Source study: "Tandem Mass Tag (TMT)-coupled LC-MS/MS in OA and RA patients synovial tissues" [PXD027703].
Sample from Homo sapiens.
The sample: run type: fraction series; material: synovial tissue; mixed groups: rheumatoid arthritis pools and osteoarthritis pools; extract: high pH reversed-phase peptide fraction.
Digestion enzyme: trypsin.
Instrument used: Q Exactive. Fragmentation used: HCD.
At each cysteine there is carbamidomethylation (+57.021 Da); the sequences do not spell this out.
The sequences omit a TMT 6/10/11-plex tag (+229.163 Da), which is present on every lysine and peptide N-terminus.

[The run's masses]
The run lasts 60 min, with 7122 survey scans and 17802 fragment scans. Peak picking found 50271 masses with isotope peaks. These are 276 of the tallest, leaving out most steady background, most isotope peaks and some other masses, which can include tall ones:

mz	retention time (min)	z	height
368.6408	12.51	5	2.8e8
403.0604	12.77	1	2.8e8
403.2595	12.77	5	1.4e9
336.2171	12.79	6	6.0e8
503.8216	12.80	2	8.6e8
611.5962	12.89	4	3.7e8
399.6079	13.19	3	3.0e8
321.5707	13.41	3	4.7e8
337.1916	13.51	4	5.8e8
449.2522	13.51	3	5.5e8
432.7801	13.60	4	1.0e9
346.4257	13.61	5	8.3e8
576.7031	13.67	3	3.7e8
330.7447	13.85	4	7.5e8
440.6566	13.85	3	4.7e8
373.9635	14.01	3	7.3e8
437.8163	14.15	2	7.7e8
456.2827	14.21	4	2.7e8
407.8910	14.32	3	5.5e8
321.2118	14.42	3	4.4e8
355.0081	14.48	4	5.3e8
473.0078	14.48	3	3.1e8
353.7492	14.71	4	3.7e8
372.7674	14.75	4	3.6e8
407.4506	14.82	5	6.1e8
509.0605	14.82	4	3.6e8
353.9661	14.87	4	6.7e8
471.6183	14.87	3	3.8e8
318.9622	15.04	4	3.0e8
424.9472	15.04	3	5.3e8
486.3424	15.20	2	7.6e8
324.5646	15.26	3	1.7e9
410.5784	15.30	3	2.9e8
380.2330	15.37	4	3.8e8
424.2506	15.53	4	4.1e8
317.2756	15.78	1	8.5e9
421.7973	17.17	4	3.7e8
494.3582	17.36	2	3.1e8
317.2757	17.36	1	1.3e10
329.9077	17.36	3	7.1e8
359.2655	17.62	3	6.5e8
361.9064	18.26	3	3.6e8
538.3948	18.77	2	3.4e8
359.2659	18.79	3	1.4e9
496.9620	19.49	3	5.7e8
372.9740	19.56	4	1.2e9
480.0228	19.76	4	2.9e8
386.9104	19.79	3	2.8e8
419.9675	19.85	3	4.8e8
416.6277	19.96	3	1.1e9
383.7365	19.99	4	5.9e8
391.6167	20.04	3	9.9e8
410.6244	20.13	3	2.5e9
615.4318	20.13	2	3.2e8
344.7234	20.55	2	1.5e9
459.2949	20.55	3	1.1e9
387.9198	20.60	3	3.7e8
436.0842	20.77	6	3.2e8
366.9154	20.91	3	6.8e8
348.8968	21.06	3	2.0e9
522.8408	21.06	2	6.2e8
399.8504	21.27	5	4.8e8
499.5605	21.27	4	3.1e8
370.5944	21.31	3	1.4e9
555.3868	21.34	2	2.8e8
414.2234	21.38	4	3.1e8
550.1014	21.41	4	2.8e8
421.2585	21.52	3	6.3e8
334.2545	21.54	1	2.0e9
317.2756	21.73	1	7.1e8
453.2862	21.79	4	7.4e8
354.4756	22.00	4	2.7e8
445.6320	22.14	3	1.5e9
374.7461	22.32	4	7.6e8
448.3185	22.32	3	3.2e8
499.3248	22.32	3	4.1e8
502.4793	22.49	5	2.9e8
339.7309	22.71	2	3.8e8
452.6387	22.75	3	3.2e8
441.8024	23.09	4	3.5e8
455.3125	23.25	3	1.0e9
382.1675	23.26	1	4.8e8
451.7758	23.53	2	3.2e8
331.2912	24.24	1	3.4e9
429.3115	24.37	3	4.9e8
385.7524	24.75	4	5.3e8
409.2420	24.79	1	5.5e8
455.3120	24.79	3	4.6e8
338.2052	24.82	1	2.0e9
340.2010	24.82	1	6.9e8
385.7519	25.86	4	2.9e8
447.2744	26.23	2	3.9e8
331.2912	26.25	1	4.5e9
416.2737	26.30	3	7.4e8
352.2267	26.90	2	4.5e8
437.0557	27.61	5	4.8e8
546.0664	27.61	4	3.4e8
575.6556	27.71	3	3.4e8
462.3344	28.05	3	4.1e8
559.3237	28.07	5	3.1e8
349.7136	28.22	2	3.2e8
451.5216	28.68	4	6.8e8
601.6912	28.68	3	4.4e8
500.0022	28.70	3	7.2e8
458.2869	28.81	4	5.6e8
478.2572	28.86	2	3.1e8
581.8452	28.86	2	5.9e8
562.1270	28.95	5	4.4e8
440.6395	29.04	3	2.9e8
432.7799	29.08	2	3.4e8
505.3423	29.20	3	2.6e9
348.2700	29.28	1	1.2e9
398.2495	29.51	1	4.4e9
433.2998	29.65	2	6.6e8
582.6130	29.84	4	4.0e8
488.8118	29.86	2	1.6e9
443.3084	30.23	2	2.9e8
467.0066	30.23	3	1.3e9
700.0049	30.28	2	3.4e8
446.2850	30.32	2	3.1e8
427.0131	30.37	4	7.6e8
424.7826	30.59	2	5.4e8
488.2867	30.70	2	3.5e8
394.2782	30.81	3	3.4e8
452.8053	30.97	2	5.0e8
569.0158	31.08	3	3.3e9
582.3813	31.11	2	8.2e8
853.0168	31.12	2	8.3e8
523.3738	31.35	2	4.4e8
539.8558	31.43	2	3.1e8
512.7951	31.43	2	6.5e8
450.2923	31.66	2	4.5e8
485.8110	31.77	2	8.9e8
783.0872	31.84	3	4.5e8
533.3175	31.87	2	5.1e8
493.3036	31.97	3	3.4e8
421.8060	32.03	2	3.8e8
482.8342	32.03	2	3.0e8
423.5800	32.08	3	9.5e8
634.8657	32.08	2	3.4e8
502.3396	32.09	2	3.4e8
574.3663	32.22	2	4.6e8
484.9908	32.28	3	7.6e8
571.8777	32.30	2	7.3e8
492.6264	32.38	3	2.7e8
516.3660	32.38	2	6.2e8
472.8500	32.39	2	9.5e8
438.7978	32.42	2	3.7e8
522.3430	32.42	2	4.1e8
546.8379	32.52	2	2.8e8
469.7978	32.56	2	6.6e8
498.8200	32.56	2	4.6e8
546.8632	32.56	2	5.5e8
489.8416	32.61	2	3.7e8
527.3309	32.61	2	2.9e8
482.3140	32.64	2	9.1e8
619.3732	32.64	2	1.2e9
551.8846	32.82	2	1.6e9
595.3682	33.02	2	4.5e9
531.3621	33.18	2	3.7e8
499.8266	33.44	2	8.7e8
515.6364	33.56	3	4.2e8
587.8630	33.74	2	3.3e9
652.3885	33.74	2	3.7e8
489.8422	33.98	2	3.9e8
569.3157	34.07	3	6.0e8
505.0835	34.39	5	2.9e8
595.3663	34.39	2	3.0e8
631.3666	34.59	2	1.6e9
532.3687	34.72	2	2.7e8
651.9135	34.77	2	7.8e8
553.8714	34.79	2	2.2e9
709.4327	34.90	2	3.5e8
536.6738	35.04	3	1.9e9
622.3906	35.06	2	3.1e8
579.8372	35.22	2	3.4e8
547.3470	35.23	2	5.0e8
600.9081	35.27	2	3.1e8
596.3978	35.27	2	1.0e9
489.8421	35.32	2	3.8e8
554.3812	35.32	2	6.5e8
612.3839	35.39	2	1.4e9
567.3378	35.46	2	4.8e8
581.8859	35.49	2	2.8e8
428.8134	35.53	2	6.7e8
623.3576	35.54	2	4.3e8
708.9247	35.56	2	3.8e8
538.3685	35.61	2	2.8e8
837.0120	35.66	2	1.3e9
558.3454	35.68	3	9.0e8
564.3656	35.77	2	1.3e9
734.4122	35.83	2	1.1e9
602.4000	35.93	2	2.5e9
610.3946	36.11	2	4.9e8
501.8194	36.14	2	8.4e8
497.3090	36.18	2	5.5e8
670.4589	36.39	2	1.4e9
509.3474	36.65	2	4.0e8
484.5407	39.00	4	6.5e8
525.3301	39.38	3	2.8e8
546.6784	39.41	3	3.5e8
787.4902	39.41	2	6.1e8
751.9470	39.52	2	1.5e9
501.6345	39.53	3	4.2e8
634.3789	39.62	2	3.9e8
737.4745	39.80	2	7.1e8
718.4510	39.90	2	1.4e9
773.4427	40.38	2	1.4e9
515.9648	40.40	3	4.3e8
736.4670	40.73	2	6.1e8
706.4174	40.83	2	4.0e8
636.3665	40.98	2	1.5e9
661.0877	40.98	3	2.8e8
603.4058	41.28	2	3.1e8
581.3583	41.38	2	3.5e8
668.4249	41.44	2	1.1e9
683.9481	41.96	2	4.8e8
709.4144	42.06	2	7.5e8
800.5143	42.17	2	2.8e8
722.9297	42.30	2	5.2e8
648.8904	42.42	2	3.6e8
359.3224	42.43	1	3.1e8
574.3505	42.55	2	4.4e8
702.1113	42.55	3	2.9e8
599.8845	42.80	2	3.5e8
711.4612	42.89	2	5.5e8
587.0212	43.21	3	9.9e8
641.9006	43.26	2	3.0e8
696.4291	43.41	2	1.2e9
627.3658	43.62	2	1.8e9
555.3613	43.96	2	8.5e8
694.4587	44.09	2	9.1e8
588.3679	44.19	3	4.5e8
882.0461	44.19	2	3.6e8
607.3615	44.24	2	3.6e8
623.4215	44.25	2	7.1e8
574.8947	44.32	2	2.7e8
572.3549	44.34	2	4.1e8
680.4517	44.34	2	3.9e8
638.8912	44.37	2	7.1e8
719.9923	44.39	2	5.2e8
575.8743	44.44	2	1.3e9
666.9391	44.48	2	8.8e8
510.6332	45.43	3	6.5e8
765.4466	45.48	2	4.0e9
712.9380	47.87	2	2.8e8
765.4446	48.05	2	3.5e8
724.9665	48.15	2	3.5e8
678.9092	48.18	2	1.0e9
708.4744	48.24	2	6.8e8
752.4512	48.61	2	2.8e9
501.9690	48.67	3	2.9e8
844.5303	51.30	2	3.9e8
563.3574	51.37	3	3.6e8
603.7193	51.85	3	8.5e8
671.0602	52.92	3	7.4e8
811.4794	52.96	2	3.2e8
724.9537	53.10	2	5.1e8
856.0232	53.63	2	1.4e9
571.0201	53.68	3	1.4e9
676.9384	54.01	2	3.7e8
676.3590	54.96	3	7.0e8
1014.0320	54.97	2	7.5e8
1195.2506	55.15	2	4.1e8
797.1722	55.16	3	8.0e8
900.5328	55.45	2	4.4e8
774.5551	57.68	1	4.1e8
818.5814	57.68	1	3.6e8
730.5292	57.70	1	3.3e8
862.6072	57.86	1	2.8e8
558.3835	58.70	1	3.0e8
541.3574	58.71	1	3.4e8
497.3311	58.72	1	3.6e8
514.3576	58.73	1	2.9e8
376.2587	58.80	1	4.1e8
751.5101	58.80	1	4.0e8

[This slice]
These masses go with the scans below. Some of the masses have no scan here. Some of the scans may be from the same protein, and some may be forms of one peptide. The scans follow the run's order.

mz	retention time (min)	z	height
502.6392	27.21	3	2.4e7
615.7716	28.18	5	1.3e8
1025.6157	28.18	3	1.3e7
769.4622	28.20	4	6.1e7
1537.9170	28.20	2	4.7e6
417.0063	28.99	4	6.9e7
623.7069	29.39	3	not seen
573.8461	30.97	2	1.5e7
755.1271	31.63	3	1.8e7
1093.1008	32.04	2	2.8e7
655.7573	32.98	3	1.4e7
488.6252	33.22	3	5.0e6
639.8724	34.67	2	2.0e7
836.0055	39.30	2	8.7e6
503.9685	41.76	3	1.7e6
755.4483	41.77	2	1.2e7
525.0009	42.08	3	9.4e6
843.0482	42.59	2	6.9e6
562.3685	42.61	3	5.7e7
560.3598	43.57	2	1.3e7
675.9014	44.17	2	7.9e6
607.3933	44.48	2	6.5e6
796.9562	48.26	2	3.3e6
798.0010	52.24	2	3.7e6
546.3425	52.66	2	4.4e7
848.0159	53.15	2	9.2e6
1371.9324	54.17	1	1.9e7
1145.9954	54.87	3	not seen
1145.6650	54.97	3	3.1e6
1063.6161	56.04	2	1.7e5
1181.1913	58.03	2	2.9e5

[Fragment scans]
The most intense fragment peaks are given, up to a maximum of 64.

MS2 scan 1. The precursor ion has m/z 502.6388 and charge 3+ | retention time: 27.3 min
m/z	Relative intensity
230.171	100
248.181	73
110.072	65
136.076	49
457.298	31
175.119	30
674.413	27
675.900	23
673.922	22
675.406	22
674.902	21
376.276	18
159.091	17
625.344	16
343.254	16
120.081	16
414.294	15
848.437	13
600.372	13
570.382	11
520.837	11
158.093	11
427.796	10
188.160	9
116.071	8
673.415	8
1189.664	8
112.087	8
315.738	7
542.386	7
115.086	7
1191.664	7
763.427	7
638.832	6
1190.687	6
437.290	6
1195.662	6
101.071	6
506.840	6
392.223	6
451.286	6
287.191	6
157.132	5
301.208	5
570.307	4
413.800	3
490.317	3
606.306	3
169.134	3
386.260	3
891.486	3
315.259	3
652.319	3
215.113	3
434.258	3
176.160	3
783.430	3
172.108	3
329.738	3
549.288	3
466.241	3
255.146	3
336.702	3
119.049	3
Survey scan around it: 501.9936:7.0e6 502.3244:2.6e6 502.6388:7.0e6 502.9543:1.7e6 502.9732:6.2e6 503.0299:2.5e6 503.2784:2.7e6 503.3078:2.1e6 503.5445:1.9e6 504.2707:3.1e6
Matched peaks: 112.087: immonium R-NH3, 136.076: immonium Y, 158.093: y1-NH3, 159.091: immonium W, 175.119: y1, 215.113: y2-NH3, 230.171: whole tag, 301.208: b1, 329.738: b2(2+), 427.796: b4(2+), 466.241: y4, 520.837: b5(2+), 652.319: y5, 848.437: y7
Assignment: AKPVWYAGR
Assignment confidence: 65%

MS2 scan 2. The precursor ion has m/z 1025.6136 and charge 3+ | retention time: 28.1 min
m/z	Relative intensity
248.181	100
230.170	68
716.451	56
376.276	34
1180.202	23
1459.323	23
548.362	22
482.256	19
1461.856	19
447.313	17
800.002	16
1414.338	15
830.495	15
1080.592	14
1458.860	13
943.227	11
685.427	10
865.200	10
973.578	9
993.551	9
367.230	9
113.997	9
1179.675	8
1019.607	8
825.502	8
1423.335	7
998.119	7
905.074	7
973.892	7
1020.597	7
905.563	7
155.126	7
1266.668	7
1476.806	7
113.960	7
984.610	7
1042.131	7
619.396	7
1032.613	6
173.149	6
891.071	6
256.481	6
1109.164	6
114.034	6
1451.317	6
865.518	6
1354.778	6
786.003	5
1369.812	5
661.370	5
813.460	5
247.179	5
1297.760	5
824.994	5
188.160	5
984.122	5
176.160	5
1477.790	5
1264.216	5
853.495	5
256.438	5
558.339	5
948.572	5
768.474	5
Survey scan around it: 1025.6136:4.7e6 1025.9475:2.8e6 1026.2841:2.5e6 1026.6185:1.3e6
Matched peaks: 230.170: whole tag, 376.276: y1, 447.313: y2, 548.362: y3, 619.396: y4, 716.451: y5, 800.002: b8(2+), 813.460: y6-NH3, 830.495: y6, 905.074: b10(2+), 948.572: b11(2+), 993.551: y7, 998.119: b12(2+), 1019.607: parent-H2O(3+), 1032.613: b13-H2O(2+), 1080.592: y8, 1179.675: y9, 1180.202: b15(2+), 1264.216: b17(2+), 1266.668: y10, 1476.806: y12
Assignment: TKHDTSLKPISVSYNPATAK
Assignment confidence: 90%

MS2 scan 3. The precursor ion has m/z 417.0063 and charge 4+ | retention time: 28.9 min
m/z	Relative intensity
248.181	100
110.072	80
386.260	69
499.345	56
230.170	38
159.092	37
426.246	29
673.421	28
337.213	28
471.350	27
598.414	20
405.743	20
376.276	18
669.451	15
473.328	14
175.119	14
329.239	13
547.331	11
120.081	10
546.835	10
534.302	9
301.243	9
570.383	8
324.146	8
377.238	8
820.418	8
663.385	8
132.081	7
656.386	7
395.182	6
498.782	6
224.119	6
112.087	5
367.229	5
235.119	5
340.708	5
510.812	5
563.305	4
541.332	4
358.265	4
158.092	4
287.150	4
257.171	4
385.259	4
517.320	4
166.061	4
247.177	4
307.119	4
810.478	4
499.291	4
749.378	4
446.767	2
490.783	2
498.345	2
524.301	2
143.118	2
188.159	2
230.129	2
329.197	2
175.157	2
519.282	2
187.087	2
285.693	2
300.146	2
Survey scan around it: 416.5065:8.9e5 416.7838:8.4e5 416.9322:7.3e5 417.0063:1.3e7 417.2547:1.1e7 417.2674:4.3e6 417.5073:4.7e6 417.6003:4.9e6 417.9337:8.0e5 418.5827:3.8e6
Matched peaks: none made
Assignment: no reliable match

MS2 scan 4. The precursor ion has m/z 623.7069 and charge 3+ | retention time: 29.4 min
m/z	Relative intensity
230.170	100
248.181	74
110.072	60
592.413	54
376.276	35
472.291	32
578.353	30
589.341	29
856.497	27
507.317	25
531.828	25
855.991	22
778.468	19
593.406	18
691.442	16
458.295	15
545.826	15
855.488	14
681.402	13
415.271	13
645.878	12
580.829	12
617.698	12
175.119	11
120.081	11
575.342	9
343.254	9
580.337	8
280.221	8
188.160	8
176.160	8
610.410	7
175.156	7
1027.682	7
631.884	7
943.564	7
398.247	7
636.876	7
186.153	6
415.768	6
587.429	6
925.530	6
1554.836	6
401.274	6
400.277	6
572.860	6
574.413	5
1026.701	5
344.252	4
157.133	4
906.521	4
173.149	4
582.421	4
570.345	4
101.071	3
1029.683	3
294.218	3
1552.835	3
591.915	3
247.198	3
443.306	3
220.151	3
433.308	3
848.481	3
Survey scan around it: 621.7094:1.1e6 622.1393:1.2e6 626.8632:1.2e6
Matched peaks: none made
Assignment: none found

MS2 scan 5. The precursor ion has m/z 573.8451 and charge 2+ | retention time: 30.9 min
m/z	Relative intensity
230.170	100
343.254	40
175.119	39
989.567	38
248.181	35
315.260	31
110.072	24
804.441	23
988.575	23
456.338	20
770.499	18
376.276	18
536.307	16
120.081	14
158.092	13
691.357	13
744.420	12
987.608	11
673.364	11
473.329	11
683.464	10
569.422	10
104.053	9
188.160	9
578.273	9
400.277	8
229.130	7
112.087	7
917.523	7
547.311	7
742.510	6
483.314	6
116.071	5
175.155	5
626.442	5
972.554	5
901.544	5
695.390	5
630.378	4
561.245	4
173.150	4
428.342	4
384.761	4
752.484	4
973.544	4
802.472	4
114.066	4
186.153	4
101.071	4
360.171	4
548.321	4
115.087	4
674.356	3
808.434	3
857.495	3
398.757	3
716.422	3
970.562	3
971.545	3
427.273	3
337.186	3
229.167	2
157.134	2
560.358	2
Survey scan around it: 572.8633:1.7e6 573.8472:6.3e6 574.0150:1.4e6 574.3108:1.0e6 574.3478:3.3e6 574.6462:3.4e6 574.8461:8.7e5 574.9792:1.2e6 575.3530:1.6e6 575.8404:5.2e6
Matched peaks: 104.053: immonium M, 112.087: immonium R-NH3, 158.092: y1-NH3, 175.119: y1, 229.130: y2-NH3, 230.170: whole tag, 315.260: a1, 343.254: b1, 360.171: y3-NH3, 428.342: a2, 456.338: b2, 561.245: y6-NH3, 569.422: b3, 578.273: y6, 626.442: b4, 683.464: b5, 691.357: y7, 752.484: b6-H2O, 770.499: b6, 804.441: y8, 901.544: b7
Assignment: IILGGSMAR
Assignment confidence: 99%

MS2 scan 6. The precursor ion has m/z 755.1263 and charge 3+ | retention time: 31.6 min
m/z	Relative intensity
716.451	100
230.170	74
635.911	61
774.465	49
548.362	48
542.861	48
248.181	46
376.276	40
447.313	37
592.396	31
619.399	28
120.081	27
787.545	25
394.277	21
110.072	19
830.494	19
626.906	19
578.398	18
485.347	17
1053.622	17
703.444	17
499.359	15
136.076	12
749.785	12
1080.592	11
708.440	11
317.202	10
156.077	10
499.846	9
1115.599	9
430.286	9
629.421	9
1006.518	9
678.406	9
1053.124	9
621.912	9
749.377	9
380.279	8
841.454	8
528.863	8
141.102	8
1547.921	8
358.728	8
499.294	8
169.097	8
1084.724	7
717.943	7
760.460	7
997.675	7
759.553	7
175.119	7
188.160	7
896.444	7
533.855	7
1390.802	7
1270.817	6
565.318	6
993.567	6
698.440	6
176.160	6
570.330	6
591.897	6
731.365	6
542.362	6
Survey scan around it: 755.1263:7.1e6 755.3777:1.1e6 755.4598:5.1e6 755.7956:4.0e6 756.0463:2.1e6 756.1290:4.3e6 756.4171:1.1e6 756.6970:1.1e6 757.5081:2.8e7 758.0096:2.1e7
Compared with scan 2, the neutral mass is about 811.46 Da lighter. Recurring here: that scan's y1, y2, y3, y4, y5, y6, y7 and y8. Moved by the same mass, divided by the ion's charge: that scan's b8(2+) to 394.277 (b3(2+) here), b12(2+) to 592.396 (b7(2+) here), b15(2+) to 774.465 (b10(2+) here).
Matched peaks: 136.076: immonium Y, 141.102: internal PA-CO, 169.097: internal PA, 230.170: whole tag, 317.202: b1, 358.728: y5(2+), 376.276: y1, 394.277: b3(2+), 430.286: b2, 447.313: y2, 533.855: b6-H2O(2+), 542.861: b6(2+), 548.362: y3, 592.396: b7(2+), 619.399: y4, 626.906: b8-H2O(2+), 635.911: b8(2+), 698.440: y5-H2O, 708.440: b9-H2O(2+), 716.451: y5, 759.553: a3, 774.465: b10(2+), 787.545: b3, 830.494: y6, 993.567: y7, 997.675: b5, 1080.592: y8, 1084.724: b6, 1270.817: b8, 1547.921: b10
Assignment: SLKPISVSYNPATAK
Assignment confidence: 99%

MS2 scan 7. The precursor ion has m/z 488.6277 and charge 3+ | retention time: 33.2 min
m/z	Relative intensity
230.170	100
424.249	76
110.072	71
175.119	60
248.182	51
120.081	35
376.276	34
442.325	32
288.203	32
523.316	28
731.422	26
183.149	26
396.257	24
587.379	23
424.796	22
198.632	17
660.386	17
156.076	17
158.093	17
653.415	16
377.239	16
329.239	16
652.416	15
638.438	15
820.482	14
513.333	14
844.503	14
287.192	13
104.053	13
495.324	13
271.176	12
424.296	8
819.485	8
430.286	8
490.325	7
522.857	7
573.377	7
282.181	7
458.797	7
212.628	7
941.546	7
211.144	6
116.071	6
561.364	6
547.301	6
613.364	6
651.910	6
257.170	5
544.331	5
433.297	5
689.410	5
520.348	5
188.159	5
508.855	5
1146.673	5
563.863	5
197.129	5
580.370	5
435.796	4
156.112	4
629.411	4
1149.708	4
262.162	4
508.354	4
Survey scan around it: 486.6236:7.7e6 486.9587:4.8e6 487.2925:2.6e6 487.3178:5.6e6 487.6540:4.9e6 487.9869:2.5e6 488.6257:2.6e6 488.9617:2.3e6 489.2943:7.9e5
Matched peaks: 110.072: immonium H, 158.093: y1-NH3, 175.119: y1, 212.628: b2(2+), 230.170: whole tag, 262.162: b3(2+), 271.176: y2-NH3, 282.181: internal PLA, 287.192: b1, 288.203: y2, 396.257: a2, 424.249: b2, 495.324: a3, 523.316: b3, 547.301: y4, 660.386: y5, 731.422: y6, 844.503: y7, 941.546: y8
Assignment: GHVPLALCVLR
Assignment confidence: 99%

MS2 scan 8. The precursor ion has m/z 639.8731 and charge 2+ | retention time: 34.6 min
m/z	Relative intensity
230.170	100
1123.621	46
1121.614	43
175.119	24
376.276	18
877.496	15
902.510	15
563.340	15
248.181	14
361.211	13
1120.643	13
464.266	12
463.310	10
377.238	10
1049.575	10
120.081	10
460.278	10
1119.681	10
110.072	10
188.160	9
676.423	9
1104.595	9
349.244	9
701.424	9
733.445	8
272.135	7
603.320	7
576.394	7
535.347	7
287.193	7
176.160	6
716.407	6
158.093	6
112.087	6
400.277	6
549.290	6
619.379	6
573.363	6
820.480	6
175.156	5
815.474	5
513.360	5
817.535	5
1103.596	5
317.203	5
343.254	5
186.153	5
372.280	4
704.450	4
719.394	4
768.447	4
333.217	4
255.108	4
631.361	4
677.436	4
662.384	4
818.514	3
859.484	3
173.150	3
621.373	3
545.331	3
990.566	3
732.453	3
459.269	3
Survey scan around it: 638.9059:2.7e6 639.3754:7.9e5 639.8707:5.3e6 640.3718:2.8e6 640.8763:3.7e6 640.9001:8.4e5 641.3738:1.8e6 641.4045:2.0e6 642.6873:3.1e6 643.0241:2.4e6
Matched peaks: 112.087: immonium R-NH3, 120.081: immonium F, 158.093: y1-NH3, 175.119: y1, 230.170: whole tag, 272.135: y2-NH3, 349.244: a1, 377.238: b1, 459.269: y4, 464.266: b2, 535.347: a3, 545.331: b3-H2O, 563.340: b3, 603.320: y6, 631.361: parent-NH3(2+), 676.423: b4, 716.407: y7, 733.445: b5, 815.474: y8, 820.480: b6, 859.484: b7-H2O, 877.496: b7, 902.510: y9
Assignment: FSVLGSGLNR
Assignment confidence: 99%

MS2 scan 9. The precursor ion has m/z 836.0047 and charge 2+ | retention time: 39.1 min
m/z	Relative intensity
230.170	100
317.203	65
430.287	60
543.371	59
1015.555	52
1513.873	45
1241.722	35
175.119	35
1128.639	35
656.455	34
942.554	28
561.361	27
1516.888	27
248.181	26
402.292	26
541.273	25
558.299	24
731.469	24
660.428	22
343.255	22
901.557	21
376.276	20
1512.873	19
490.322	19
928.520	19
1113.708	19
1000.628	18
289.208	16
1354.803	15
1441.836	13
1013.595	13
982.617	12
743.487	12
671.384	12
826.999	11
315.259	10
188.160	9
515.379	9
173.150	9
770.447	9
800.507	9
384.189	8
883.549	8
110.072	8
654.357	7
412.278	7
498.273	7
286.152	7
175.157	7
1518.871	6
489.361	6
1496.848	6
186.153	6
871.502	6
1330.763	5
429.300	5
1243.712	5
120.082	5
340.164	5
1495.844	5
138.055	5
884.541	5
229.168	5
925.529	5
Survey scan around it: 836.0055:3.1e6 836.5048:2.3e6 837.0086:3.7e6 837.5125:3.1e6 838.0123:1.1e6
Matched peaks: 175.119: y1, 230.170: whole tag, 286.152: y2-NH3, 289.208: a1, 317.203: b1, 384.189: internal PSAQ, 402.292: a2, 412.278: b2-H2O, 430.287: b2, 515.379: a3, 541.273: y5-NH3, 543.371: b3, 558.299: y5, 654.357: y6-NH3, 656.455: b4, 671.384: y6, 743.487: b5, 770.447: y7, 800.507: b6, 826.999: parent-H2O(2+), 871.502: y8, 883.549: b7-H2O, 901.557: b7, 928.520: y9, 982.617: b8-H2O, 1000.628: b8, 1015.555: y10, 1113.708: b9, 1128.639: y11, 1241.722: y12, 1354.803: y13
Assignment: SIILSGTVLPSAQR
Assignment confidence: 50%
Close rivals: SILLSGTVLPSAQR 50%
I/L variants: identical fragment masses.

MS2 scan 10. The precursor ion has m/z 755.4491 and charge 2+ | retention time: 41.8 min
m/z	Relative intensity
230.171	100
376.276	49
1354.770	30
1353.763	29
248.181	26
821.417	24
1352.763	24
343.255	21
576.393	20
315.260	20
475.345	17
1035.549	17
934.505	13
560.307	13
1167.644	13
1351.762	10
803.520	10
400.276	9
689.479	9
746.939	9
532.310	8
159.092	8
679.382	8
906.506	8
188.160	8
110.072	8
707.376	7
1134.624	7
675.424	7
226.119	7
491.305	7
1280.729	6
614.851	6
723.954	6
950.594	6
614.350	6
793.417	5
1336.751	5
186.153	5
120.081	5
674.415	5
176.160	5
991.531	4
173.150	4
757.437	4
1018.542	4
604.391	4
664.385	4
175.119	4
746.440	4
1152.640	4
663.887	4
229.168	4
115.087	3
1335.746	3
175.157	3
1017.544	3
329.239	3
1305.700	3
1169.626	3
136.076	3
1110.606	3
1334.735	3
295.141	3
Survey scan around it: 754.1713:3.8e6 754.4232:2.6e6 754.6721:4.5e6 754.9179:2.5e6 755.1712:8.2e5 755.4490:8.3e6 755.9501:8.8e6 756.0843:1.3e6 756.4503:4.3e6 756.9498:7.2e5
Matched peaks: 120.081: immonium F, 230.171: whole tag, 315.260: a1, 343.255: b1, 376.276: y1, 400.276: b2, 475.345: y2, 532.310: a3, 560.307: b3, 576.393: y3, 679.382: a4, 689.479: y4, 707.376: b4, 746.440: parent-H2O(2+), 746.939: parent-NH3(2+), 803.520: y5, 821.417: b5, 906.506: a6, 934.505: b6, 950.594: y6, 1017.544: b7-H2O, 1018.542: b7-H2O+i, 1035.549: b7, 1134.624: b8, 1167.644: y8
Assignment: LGCFNLTVK
Assignment confidence: 99%

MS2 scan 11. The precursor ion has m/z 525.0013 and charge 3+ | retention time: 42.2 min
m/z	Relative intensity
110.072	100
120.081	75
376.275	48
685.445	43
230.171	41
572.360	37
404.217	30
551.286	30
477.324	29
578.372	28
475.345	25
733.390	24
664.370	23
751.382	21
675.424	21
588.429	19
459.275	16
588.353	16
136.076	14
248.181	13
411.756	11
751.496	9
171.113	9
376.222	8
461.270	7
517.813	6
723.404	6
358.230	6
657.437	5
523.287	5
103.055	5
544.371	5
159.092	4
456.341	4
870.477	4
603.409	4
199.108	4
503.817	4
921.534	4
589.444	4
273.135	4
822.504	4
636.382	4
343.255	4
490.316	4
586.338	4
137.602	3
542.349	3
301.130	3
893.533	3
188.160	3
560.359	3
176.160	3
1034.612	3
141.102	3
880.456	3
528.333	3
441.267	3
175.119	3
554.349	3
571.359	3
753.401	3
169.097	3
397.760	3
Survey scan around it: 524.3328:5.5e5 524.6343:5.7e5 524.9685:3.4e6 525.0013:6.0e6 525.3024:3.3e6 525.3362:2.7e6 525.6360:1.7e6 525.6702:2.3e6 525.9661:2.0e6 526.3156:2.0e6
Matched peaks: 110.072: immonium H, 136.076: immonium Y, 230.171: whole tag, 273.135: internal HY-CO, 301.130: internal HY, 358.230: b1, 376.222: internal YLV, 376.275: y1, 411.756: b5(2+), 441.267: b2-H2O, 459.275: b2, 475.345: y2, 544.371: a3, 554.349: b3-H2O, 572.360: b3, 588.429: y3, 685.445: b4, 751.496: y4, 822.504: b5
Assignment: QTLLHYLVK
Assignment confidence: 99%

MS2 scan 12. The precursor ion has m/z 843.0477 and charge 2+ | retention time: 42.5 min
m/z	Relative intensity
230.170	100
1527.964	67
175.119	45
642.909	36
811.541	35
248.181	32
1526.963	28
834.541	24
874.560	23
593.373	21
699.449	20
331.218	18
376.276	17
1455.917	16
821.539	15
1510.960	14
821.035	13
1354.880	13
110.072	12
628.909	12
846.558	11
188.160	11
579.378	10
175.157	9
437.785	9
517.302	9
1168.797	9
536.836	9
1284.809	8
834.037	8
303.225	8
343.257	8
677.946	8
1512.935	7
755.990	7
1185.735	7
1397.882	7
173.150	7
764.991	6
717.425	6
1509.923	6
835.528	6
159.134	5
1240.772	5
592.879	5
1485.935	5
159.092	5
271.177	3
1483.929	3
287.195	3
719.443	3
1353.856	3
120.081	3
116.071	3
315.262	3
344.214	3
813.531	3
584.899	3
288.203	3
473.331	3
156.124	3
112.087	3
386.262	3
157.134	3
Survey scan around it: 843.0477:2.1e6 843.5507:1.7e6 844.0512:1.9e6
Matched peaks: 112.087: immonium R-NH3, 159.092: immonium W, 175.119: y1, 230.170: whole tag, 271.177: y2-NH3, 288.203: y2, 303.225: a1, 331.218: b1, 517.302: b2, 536.836: b5(2+), 584.899: y8(2+), 593.373: b6(2+), 642.909: b7(2+), 677.946: y9(2+), 699.449: b8(2+), 755.990: b9(2+), 811.541: y7, 834.037: parent-H2O(2+), 834.541: parent-NH3(2+), 846.558: a3, 874.560: b3, 1168.797: y8, 1185.735: b6, 1284.809: b7, 1354.880: y9, 1397.882: b8
Assignment: TWKPTLVILR
Assignment confidence: 99%

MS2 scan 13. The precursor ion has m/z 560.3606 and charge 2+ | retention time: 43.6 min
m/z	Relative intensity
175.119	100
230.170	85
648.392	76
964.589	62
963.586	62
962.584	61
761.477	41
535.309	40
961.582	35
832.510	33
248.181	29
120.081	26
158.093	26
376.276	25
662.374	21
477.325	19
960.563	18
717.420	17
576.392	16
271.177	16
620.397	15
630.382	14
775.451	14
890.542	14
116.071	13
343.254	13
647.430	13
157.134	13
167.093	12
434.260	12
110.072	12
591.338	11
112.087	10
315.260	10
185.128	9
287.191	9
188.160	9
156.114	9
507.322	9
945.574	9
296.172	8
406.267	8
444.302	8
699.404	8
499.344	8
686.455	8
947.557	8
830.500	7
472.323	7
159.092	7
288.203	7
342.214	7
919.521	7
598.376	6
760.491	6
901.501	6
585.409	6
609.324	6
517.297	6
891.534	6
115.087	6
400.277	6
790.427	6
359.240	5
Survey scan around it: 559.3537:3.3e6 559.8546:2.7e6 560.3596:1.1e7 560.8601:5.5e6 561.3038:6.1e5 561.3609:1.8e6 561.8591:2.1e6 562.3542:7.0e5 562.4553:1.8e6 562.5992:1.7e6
Matched peaks: 112.087: immonium R-NH3, 120.081: immonium F, 158.093: y1-NH3, 175.119: y1, 230.170: whole tag, 271.177: y2-NH3, 287.191: b1, 288.203: y2, 342.214: y3-NH3, 359.240: y3, 406.267: a2, 434.260: b2, 472.323: y4, 517.297: b3-H2O, 535.309: b3, 585.409: y5, 620.397: a4, 630.382: b4-H2O, 648.392: b4, 686.455: y6, 761.477: b5, 832.510: b6
Assignment: GFTLIALR
Assignment confidence: 99%

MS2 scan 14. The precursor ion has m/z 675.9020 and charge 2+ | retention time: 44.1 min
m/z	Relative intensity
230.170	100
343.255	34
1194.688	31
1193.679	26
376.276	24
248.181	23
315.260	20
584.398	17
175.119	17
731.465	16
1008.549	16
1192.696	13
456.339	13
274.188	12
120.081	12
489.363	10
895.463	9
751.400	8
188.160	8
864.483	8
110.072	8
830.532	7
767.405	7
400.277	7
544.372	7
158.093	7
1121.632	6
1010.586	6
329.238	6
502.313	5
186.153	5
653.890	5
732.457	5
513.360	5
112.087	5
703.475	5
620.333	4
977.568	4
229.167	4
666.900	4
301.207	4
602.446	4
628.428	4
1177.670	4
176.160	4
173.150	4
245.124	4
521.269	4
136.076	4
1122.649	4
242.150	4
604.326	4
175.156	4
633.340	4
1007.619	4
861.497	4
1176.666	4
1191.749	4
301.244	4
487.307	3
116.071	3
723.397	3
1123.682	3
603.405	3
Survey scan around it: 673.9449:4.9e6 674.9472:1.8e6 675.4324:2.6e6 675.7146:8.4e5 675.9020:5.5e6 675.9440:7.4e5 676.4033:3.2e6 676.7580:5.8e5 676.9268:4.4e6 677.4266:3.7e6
Matched peaks: 112.087: immonium R-NH3, 120.081: immonium F, 158.093: y1-NH3, 175.119: y1, 230.170: whole tag, 245.124: y2-NH3, 315.260: a1, 343.255: b1, 456.339: b2, 521.269: y5, 584.398: b3, 620.333: y6, 666.900: parent-H2O(2+), 703.475: a4, 731.465: b4, 767.405: y7, 830.532: b5, 895.463: y8, 1008.549: y9
Assignment: LLQFVTGTSR
Assignment confidence: 85%
Close rivals: LLQFVTGSTR 15%
The evidence is split between these peptides.

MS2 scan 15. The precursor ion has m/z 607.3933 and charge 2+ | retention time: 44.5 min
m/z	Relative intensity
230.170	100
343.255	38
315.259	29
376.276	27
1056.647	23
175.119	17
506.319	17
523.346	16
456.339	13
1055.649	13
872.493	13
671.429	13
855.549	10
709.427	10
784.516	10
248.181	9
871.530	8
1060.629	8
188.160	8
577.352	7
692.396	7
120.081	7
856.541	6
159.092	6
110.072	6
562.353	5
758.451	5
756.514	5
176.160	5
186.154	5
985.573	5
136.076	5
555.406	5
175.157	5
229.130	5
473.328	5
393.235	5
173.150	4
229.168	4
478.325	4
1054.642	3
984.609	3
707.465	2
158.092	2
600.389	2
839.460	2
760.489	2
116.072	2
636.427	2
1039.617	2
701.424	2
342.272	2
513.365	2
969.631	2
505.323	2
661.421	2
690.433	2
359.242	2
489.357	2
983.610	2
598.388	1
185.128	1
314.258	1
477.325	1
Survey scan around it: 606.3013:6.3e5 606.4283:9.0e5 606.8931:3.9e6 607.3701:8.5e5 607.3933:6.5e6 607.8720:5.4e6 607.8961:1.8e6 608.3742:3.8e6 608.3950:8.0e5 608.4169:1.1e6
Matched peaks: 158.092: y1-NH3, 175.119: y1, 229.130: y2-NH3, 230.170: whole tag, 315.259: a1, 343.255: b1, 359.242: y3, 456.339: b2, 513.365: b3, 598.388: parent-H2O(2+), 600.389: b4, 671.429: b5, 701.424: y7, 756.514: a6, 758.451: y8, 784.516: b6, 855.549: b7, 871.530: y9
Assignment: LLGSALALAR
Assignment confidence: 99%

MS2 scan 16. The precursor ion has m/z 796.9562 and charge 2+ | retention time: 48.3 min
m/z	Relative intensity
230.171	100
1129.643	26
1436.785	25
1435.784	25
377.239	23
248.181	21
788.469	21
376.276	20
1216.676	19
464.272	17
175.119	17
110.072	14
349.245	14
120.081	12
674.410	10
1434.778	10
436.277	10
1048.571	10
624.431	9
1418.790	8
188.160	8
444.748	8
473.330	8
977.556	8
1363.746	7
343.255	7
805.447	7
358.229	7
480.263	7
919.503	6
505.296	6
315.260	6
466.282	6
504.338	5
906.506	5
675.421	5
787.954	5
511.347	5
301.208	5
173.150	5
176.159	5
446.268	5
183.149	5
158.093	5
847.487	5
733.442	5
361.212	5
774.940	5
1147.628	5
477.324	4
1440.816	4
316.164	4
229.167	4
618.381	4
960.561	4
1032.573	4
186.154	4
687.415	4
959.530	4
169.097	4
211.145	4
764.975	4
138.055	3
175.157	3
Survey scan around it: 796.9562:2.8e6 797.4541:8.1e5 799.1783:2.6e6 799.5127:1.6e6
Matched peaks: 120.081: immonium F, 158.093: y1-NH3, 175.119: y1, 230.171: whole tag, 316.164: y3-NH3, 349.245: a1, 377.239: b1, 436.277: a2, 446.268: y4, 464.272: b2, 674.410: b4, 687.415: y7, 787.954: parent-H2O(2+), 788.469: y8, 805.447: b5, 906.506: b6, 919.503: y9, 959.530: b7-H2O, 1032.573: y10, 1048.571: b8, 1129.643: y11, 1147.628: b9, 1216.676: y12, 1418.790: b12
Assignment: FSPLMTAAVLGTR
Assignment confidence: 99%

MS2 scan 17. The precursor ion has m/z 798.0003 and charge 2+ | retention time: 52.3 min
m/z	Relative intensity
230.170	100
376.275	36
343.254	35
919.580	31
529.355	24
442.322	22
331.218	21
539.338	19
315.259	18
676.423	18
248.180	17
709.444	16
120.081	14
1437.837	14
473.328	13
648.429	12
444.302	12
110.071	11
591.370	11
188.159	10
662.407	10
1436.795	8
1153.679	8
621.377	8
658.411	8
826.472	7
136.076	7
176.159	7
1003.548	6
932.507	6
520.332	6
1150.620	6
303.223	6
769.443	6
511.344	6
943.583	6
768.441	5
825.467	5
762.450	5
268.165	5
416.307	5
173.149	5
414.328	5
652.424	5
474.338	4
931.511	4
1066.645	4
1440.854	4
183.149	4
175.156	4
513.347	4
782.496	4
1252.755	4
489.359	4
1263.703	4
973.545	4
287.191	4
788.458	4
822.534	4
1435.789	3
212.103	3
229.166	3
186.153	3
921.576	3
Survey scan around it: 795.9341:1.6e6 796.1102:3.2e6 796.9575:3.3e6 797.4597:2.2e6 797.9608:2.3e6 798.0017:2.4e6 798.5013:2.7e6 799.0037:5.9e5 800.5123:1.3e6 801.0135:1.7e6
Matched peaks: 120.081: immonium F, 136.076: immonium Y, 230.170: whole tag, 268.165: internal PIG, 315.259: a1, 343.254: b1, 376.275: y1, 414.328: a2, 442.322: b2, 511.344: b3-H2O, 529.355: b3, 539.338: y2, 648.429: a4, 652.424: y3, 658.411: b4-H2O, 676.423: b4, 709.444: y4, 822.534: y5, 919.580: y6, 943.583: b7, 1066.645: y7, 1153.679: y8, 1252.755: y9
Assignment: LVSFPIGIYK
Assignment confidence: 99%

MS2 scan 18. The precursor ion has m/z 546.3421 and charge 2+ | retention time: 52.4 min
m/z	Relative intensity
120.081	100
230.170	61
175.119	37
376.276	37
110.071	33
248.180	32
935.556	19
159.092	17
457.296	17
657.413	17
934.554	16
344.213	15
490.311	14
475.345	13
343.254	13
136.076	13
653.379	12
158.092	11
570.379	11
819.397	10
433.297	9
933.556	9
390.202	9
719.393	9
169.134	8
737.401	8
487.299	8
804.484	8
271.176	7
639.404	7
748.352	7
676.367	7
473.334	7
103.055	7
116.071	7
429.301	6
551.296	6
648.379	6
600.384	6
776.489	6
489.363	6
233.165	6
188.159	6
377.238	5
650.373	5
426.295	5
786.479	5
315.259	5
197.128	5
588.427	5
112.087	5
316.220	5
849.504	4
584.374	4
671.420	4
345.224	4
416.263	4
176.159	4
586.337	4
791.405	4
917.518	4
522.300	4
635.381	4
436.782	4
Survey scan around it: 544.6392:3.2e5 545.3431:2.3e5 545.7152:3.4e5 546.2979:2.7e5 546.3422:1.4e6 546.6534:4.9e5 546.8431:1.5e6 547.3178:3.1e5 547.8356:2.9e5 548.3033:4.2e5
Matched peaks: 112.087: immonium R-NH3, 120.081: immonium F, 158.092: y1-NH3, 175.119: y1, 230.170: whole tag, 271.176: y2-NH3, 316.220: a1, 344.213: b1, 429.301: a2, 457.296: b2, 522.300: y4, 570.379: b3, 635.381: y5, 639.404: b4-H2O, 657.413: b4, 776.489: a5, 786.479: b5-H2O, 804.484: b5
Assignment: NLLSFLR
Assignment confidence: 95%

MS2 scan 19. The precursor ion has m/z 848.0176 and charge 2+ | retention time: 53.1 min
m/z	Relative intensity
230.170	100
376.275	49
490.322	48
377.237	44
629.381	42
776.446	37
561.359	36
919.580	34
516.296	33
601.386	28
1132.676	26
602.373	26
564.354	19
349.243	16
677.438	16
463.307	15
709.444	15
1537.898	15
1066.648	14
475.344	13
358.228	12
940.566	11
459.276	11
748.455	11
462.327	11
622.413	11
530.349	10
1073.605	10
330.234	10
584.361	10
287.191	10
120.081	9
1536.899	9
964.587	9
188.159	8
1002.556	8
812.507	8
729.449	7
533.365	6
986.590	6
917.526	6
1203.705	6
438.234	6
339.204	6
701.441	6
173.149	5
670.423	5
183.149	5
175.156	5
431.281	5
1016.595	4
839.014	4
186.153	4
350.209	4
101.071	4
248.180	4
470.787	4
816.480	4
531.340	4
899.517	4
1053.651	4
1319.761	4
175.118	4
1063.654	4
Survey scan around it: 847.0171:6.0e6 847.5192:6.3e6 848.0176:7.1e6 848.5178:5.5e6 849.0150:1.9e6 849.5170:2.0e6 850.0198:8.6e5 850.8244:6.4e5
Matched peaks: 120.081: immonium F, 230.170: whole tag, 287.191: b1, 330.234: a2, 358.228: b2, 376.275: y1, 431.281: a3, 459.276: b3, 475.344: y2, 516.296: b4, 601.386: a5, 622.413: y3, 629.381: b5, 709.444: y4, 748.455: a6, 776.446: b6, 839.014: parent-H2O(2+), 919.580: y6, 986.590: b8, 1066.648: y7, 1319.761: b11
Assignment: GATGIFPLSFVK
Assignment confidence: 99%

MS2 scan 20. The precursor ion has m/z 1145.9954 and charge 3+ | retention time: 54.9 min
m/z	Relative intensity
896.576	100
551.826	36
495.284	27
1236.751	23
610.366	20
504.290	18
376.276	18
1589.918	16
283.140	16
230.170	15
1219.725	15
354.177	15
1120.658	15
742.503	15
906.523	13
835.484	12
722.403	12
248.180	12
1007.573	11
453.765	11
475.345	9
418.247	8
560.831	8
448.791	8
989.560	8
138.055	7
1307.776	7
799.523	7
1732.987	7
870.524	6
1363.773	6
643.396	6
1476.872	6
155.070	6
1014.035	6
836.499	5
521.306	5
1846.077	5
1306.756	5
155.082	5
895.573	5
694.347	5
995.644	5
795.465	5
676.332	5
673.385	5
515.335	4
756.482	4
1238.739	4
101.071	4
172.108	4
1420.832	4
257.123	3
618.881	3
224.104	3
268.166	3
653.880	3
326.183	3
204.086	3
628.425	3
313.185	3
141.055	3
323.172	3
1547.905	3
Matched peaks: 101.071: immonium Q, 155.082: internal PG, 230.170: whole tag, 257.123: internal GQA, 268.166: internal IPG, 283.140: internal PGQ, 354.177: internal PGQA, 376.276: y1, 448.791: y7(2+), 475.345: y2, 521.306: internal PGPGLV, 610.366: y11-NH3(2+), 618.881: y11(2+), 628.425: y4-NH3, 722.403: b6, 742.503: y5, 795.465: y15(2+), 799.523: y6, 835.484: b7, 896.576: y7, 906.523: b8, 989.560: b9-H2O, 995.644: y8, 1007.573: b9, 1120.658: b10, 1219.725: b11, 1236.751: y11, 1306.756: b12, 1363.773: b13, 1476.872: b14, 1547.905: b15, 1589.918: y15, 1732.987: b18, 1846.077: b19
Assignment: GPPPSGIATLVSGIAGGAIPGQAPGSVPGPGLVK with an M+1 precursor
Assignment confidence: 99%

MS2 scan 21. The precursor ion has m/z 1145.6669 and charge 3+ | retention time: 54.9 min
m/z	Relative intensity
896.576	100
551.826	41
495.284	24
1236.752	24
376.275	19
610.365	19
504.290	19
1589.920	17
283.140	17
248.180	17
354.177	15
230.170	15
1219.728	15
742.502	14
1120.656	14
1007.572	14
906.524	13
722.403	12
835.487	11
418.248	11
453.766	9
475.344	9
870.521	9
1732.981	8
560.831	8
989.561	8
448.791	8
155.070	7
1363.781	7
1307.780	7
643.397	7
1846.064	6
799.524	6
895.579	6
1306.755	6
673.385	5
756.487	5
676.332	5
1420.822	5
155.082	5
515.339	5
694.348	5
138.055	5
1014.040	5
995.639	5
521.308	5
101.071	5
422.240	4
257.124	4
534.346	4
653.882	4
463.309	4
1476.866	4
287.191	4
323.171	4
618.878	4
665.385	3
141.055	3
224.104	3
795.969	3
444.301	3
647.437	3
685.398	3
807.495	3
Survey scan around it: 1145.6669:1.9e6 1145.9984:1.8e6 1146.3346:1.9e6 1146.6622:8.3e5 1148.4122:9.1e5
Matched peaks: 101.071: immonium Q, 155.082: internal PG, 230.170: whole tag, 257.124: internal GQA, 283.140: internal PGQ, 287.191: b1, 354.177: internal PGQA, 376.275: y1, 422.240: internal PGPGL, 448.791: y7(2+), 475.344: y2, 521.308: internal PGPGLV, 610.365: y11-NH3(2+), 618.878: y11(2+), 665.385: b5, 722.403: b6, 742.502: y5, 799.524: y6, 807.495: a7, 835.487: b7, 896.576: y7, 906.524: b8, 989.561: b9-H2O, 995.639: y8, 1007.572: b9, 1120.656: b10, 1219.728: b11, 1236.752: y11, 1306.755: b12, 1307.780: y12, 1363.781: b13, 1476.866: b14, 1589.920: y15, 1732.981: b18, 1846.064: b19
Assignment: GPPPSGIATLVSGIAGGAIPGQAPGSVPGPGLVK
Assignment confidence: 99%

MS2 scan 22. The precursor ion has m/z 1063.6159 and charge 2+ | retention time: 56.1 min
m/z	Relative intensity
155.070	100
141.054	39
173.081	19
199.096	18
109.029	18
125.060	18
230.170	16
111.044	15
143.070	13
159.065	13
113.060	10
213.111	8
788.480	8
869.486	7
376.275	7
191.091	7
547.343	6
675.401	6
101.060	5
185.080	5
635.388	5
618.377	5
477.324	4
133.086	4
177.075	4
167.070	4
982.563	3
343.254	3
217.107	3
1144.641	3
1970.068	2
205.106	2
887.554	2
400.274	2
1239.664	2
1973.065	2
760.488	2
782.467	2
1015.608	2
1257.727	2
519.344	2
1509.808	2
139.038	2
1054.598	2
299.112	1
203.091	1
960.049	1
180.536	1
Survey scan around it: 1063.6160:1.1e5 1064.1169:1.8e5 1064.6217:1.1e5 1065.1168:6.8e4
Matched peaks: 230.170: whole tag, 343.254: b1, 376.275: y1, 400.274: b2, 477.324: y2, 519.344: a3, 547.343: b3, 618.377: b4, 635.388: y4, 675.401: b5, 760.488: a6, 782.467: y5, 788.480: b6, 869.486: y6, 887.554: b7, 982.563: y7, 1015.608: b8, 1054.598: parent-H2O(2+), 1144.641: b9, 1239.664: y9, 1257.727: b10
Assignment: LGFAGLVQEISFGTTK
Assignment confidence: 99%

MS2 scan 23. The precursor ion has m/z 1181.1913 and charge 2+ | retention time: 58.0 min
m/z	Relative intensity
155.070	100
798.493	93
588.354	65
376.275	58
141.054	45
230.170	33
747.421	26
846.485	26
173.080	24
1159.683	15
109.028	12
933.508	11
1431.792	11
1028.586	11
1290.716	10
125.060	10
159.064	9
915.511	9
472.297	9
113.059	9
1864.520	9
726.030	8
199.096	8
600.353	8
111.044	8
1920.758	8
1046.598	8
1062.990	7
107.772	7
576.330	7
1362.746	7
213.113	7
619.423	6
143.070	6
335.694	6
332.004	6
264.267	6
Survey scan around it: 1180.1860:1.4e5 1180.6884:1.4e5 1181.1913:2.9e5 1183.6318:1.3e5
Matched peaks: none made
Assignment: no confident match

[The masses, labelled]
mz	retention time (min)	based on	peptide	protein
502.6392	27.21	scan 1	AKPVWYAGR (uncertain)	OGDH, if the peptide is right
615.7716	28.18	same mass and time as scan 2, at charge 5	TKHDTSLKPISVSYNPATAK	CA1
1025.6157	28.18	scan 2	TKHDTSLKPISVSYNPATAK	CA1
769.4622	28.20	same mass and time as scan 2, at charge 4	TKHDTSLKPISVSYNPATAK	CA1
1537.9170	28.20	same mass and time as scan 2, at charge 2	TKHDTSLKPISVSYNPATAK	CA1
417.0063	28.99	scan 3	unknown	-
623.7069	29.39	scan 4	unknown	-
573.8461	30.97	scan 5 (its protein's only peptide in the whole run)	IILGGSMAR	THBS3 (rests on one peptide)
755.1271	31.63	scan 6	SLKPISVSYNPATAK	CA1
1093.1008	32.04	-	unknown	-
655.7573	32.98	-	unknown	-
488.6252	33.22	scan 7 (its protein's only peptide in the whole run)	GHVPLALCVLR	ACSS3 (rests on one peptide)
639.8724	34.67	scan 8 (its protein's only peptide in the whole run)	FSVLGSGLNR	IGLV9-49 (rests on one peptide)
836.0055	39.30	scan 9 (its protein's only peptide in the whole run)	SIILSGTVLPSAQR (I or L uncertain)	LGALS9B (or a close relative) (rests on one peptide)
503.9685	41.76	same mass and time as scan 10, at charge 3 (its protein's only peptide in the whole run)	LGCFNLTVK	HDAC2 (rests on one peptide)
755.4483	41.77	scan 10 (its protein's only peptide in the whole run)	LGCFNLTVK	HDAC2 (rests on one peptide)
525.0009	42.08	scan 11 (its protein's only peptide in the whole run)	QTLLHYLVK	FMNL1 (or a close relative) (rests on one peptide)
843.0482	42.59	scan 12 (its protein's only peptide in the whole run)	TWKPTLVILR	ARPC1B (rests on one peptide)
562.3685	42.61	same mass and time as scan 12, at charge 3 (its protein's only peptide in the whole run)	TWKPTLVILR	ARPC1B (rests on one peptide)
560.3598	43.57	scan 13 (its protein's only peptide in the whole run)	GFTLIALR	SPON1 (rests on one peptide)
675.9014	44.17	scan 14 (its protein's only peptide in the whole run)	LLQFVTGTSR	NEDD4 (or a close relative) (rests on one peptide)
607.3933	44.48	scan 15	LLGSALALAR	CYBB
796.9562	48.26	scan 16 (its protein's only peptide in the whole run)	FSPLMTAAVLGTR	PDXDC1 (rests on one peptide)
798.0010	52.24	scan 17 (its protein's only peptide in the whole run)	LVSFPIGIYK	LRRC20 (rests on one peptide)
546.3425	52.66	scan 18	NLLSFLR	CYBB (or a close relative)
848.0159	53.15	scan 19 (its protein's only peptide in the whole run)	GATGIFPLSFVK	NCF4 (rests on one peptide)
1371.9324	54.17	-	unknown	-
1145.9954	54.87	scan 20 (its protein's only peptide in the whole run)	GPPPSGIATLVSGIAGGAIPGQAPGSVPGPGLVK with an M+1 precursor	DCTN1 (rests on one peptide)
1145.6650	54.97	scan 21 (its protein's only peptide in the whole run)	GPPPSGIATLVSGIAGGAIPGQAPGSVPGPGLVK	DCTN1 (rests on one peptide)
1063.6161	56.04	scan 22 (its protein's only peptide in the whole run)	LGFAGLVQEISFGTTK	CCT5 (rests on one peptide)
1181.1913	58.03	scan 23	unknown	-

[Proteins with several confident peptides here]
- Scans 2 and 6: 2 peptides of Carbonic anhydrase 1 (CA1, P00915). These scans cover residues 39-58 of its 261 residues.
- Scans 15 and 18: 2 peptides of NADPH oxidase 2 (CYBB, P04839). These scans cover residues 45-54 and 74-80 of its 570 residues. 1 of the peptides could also come from a close relative.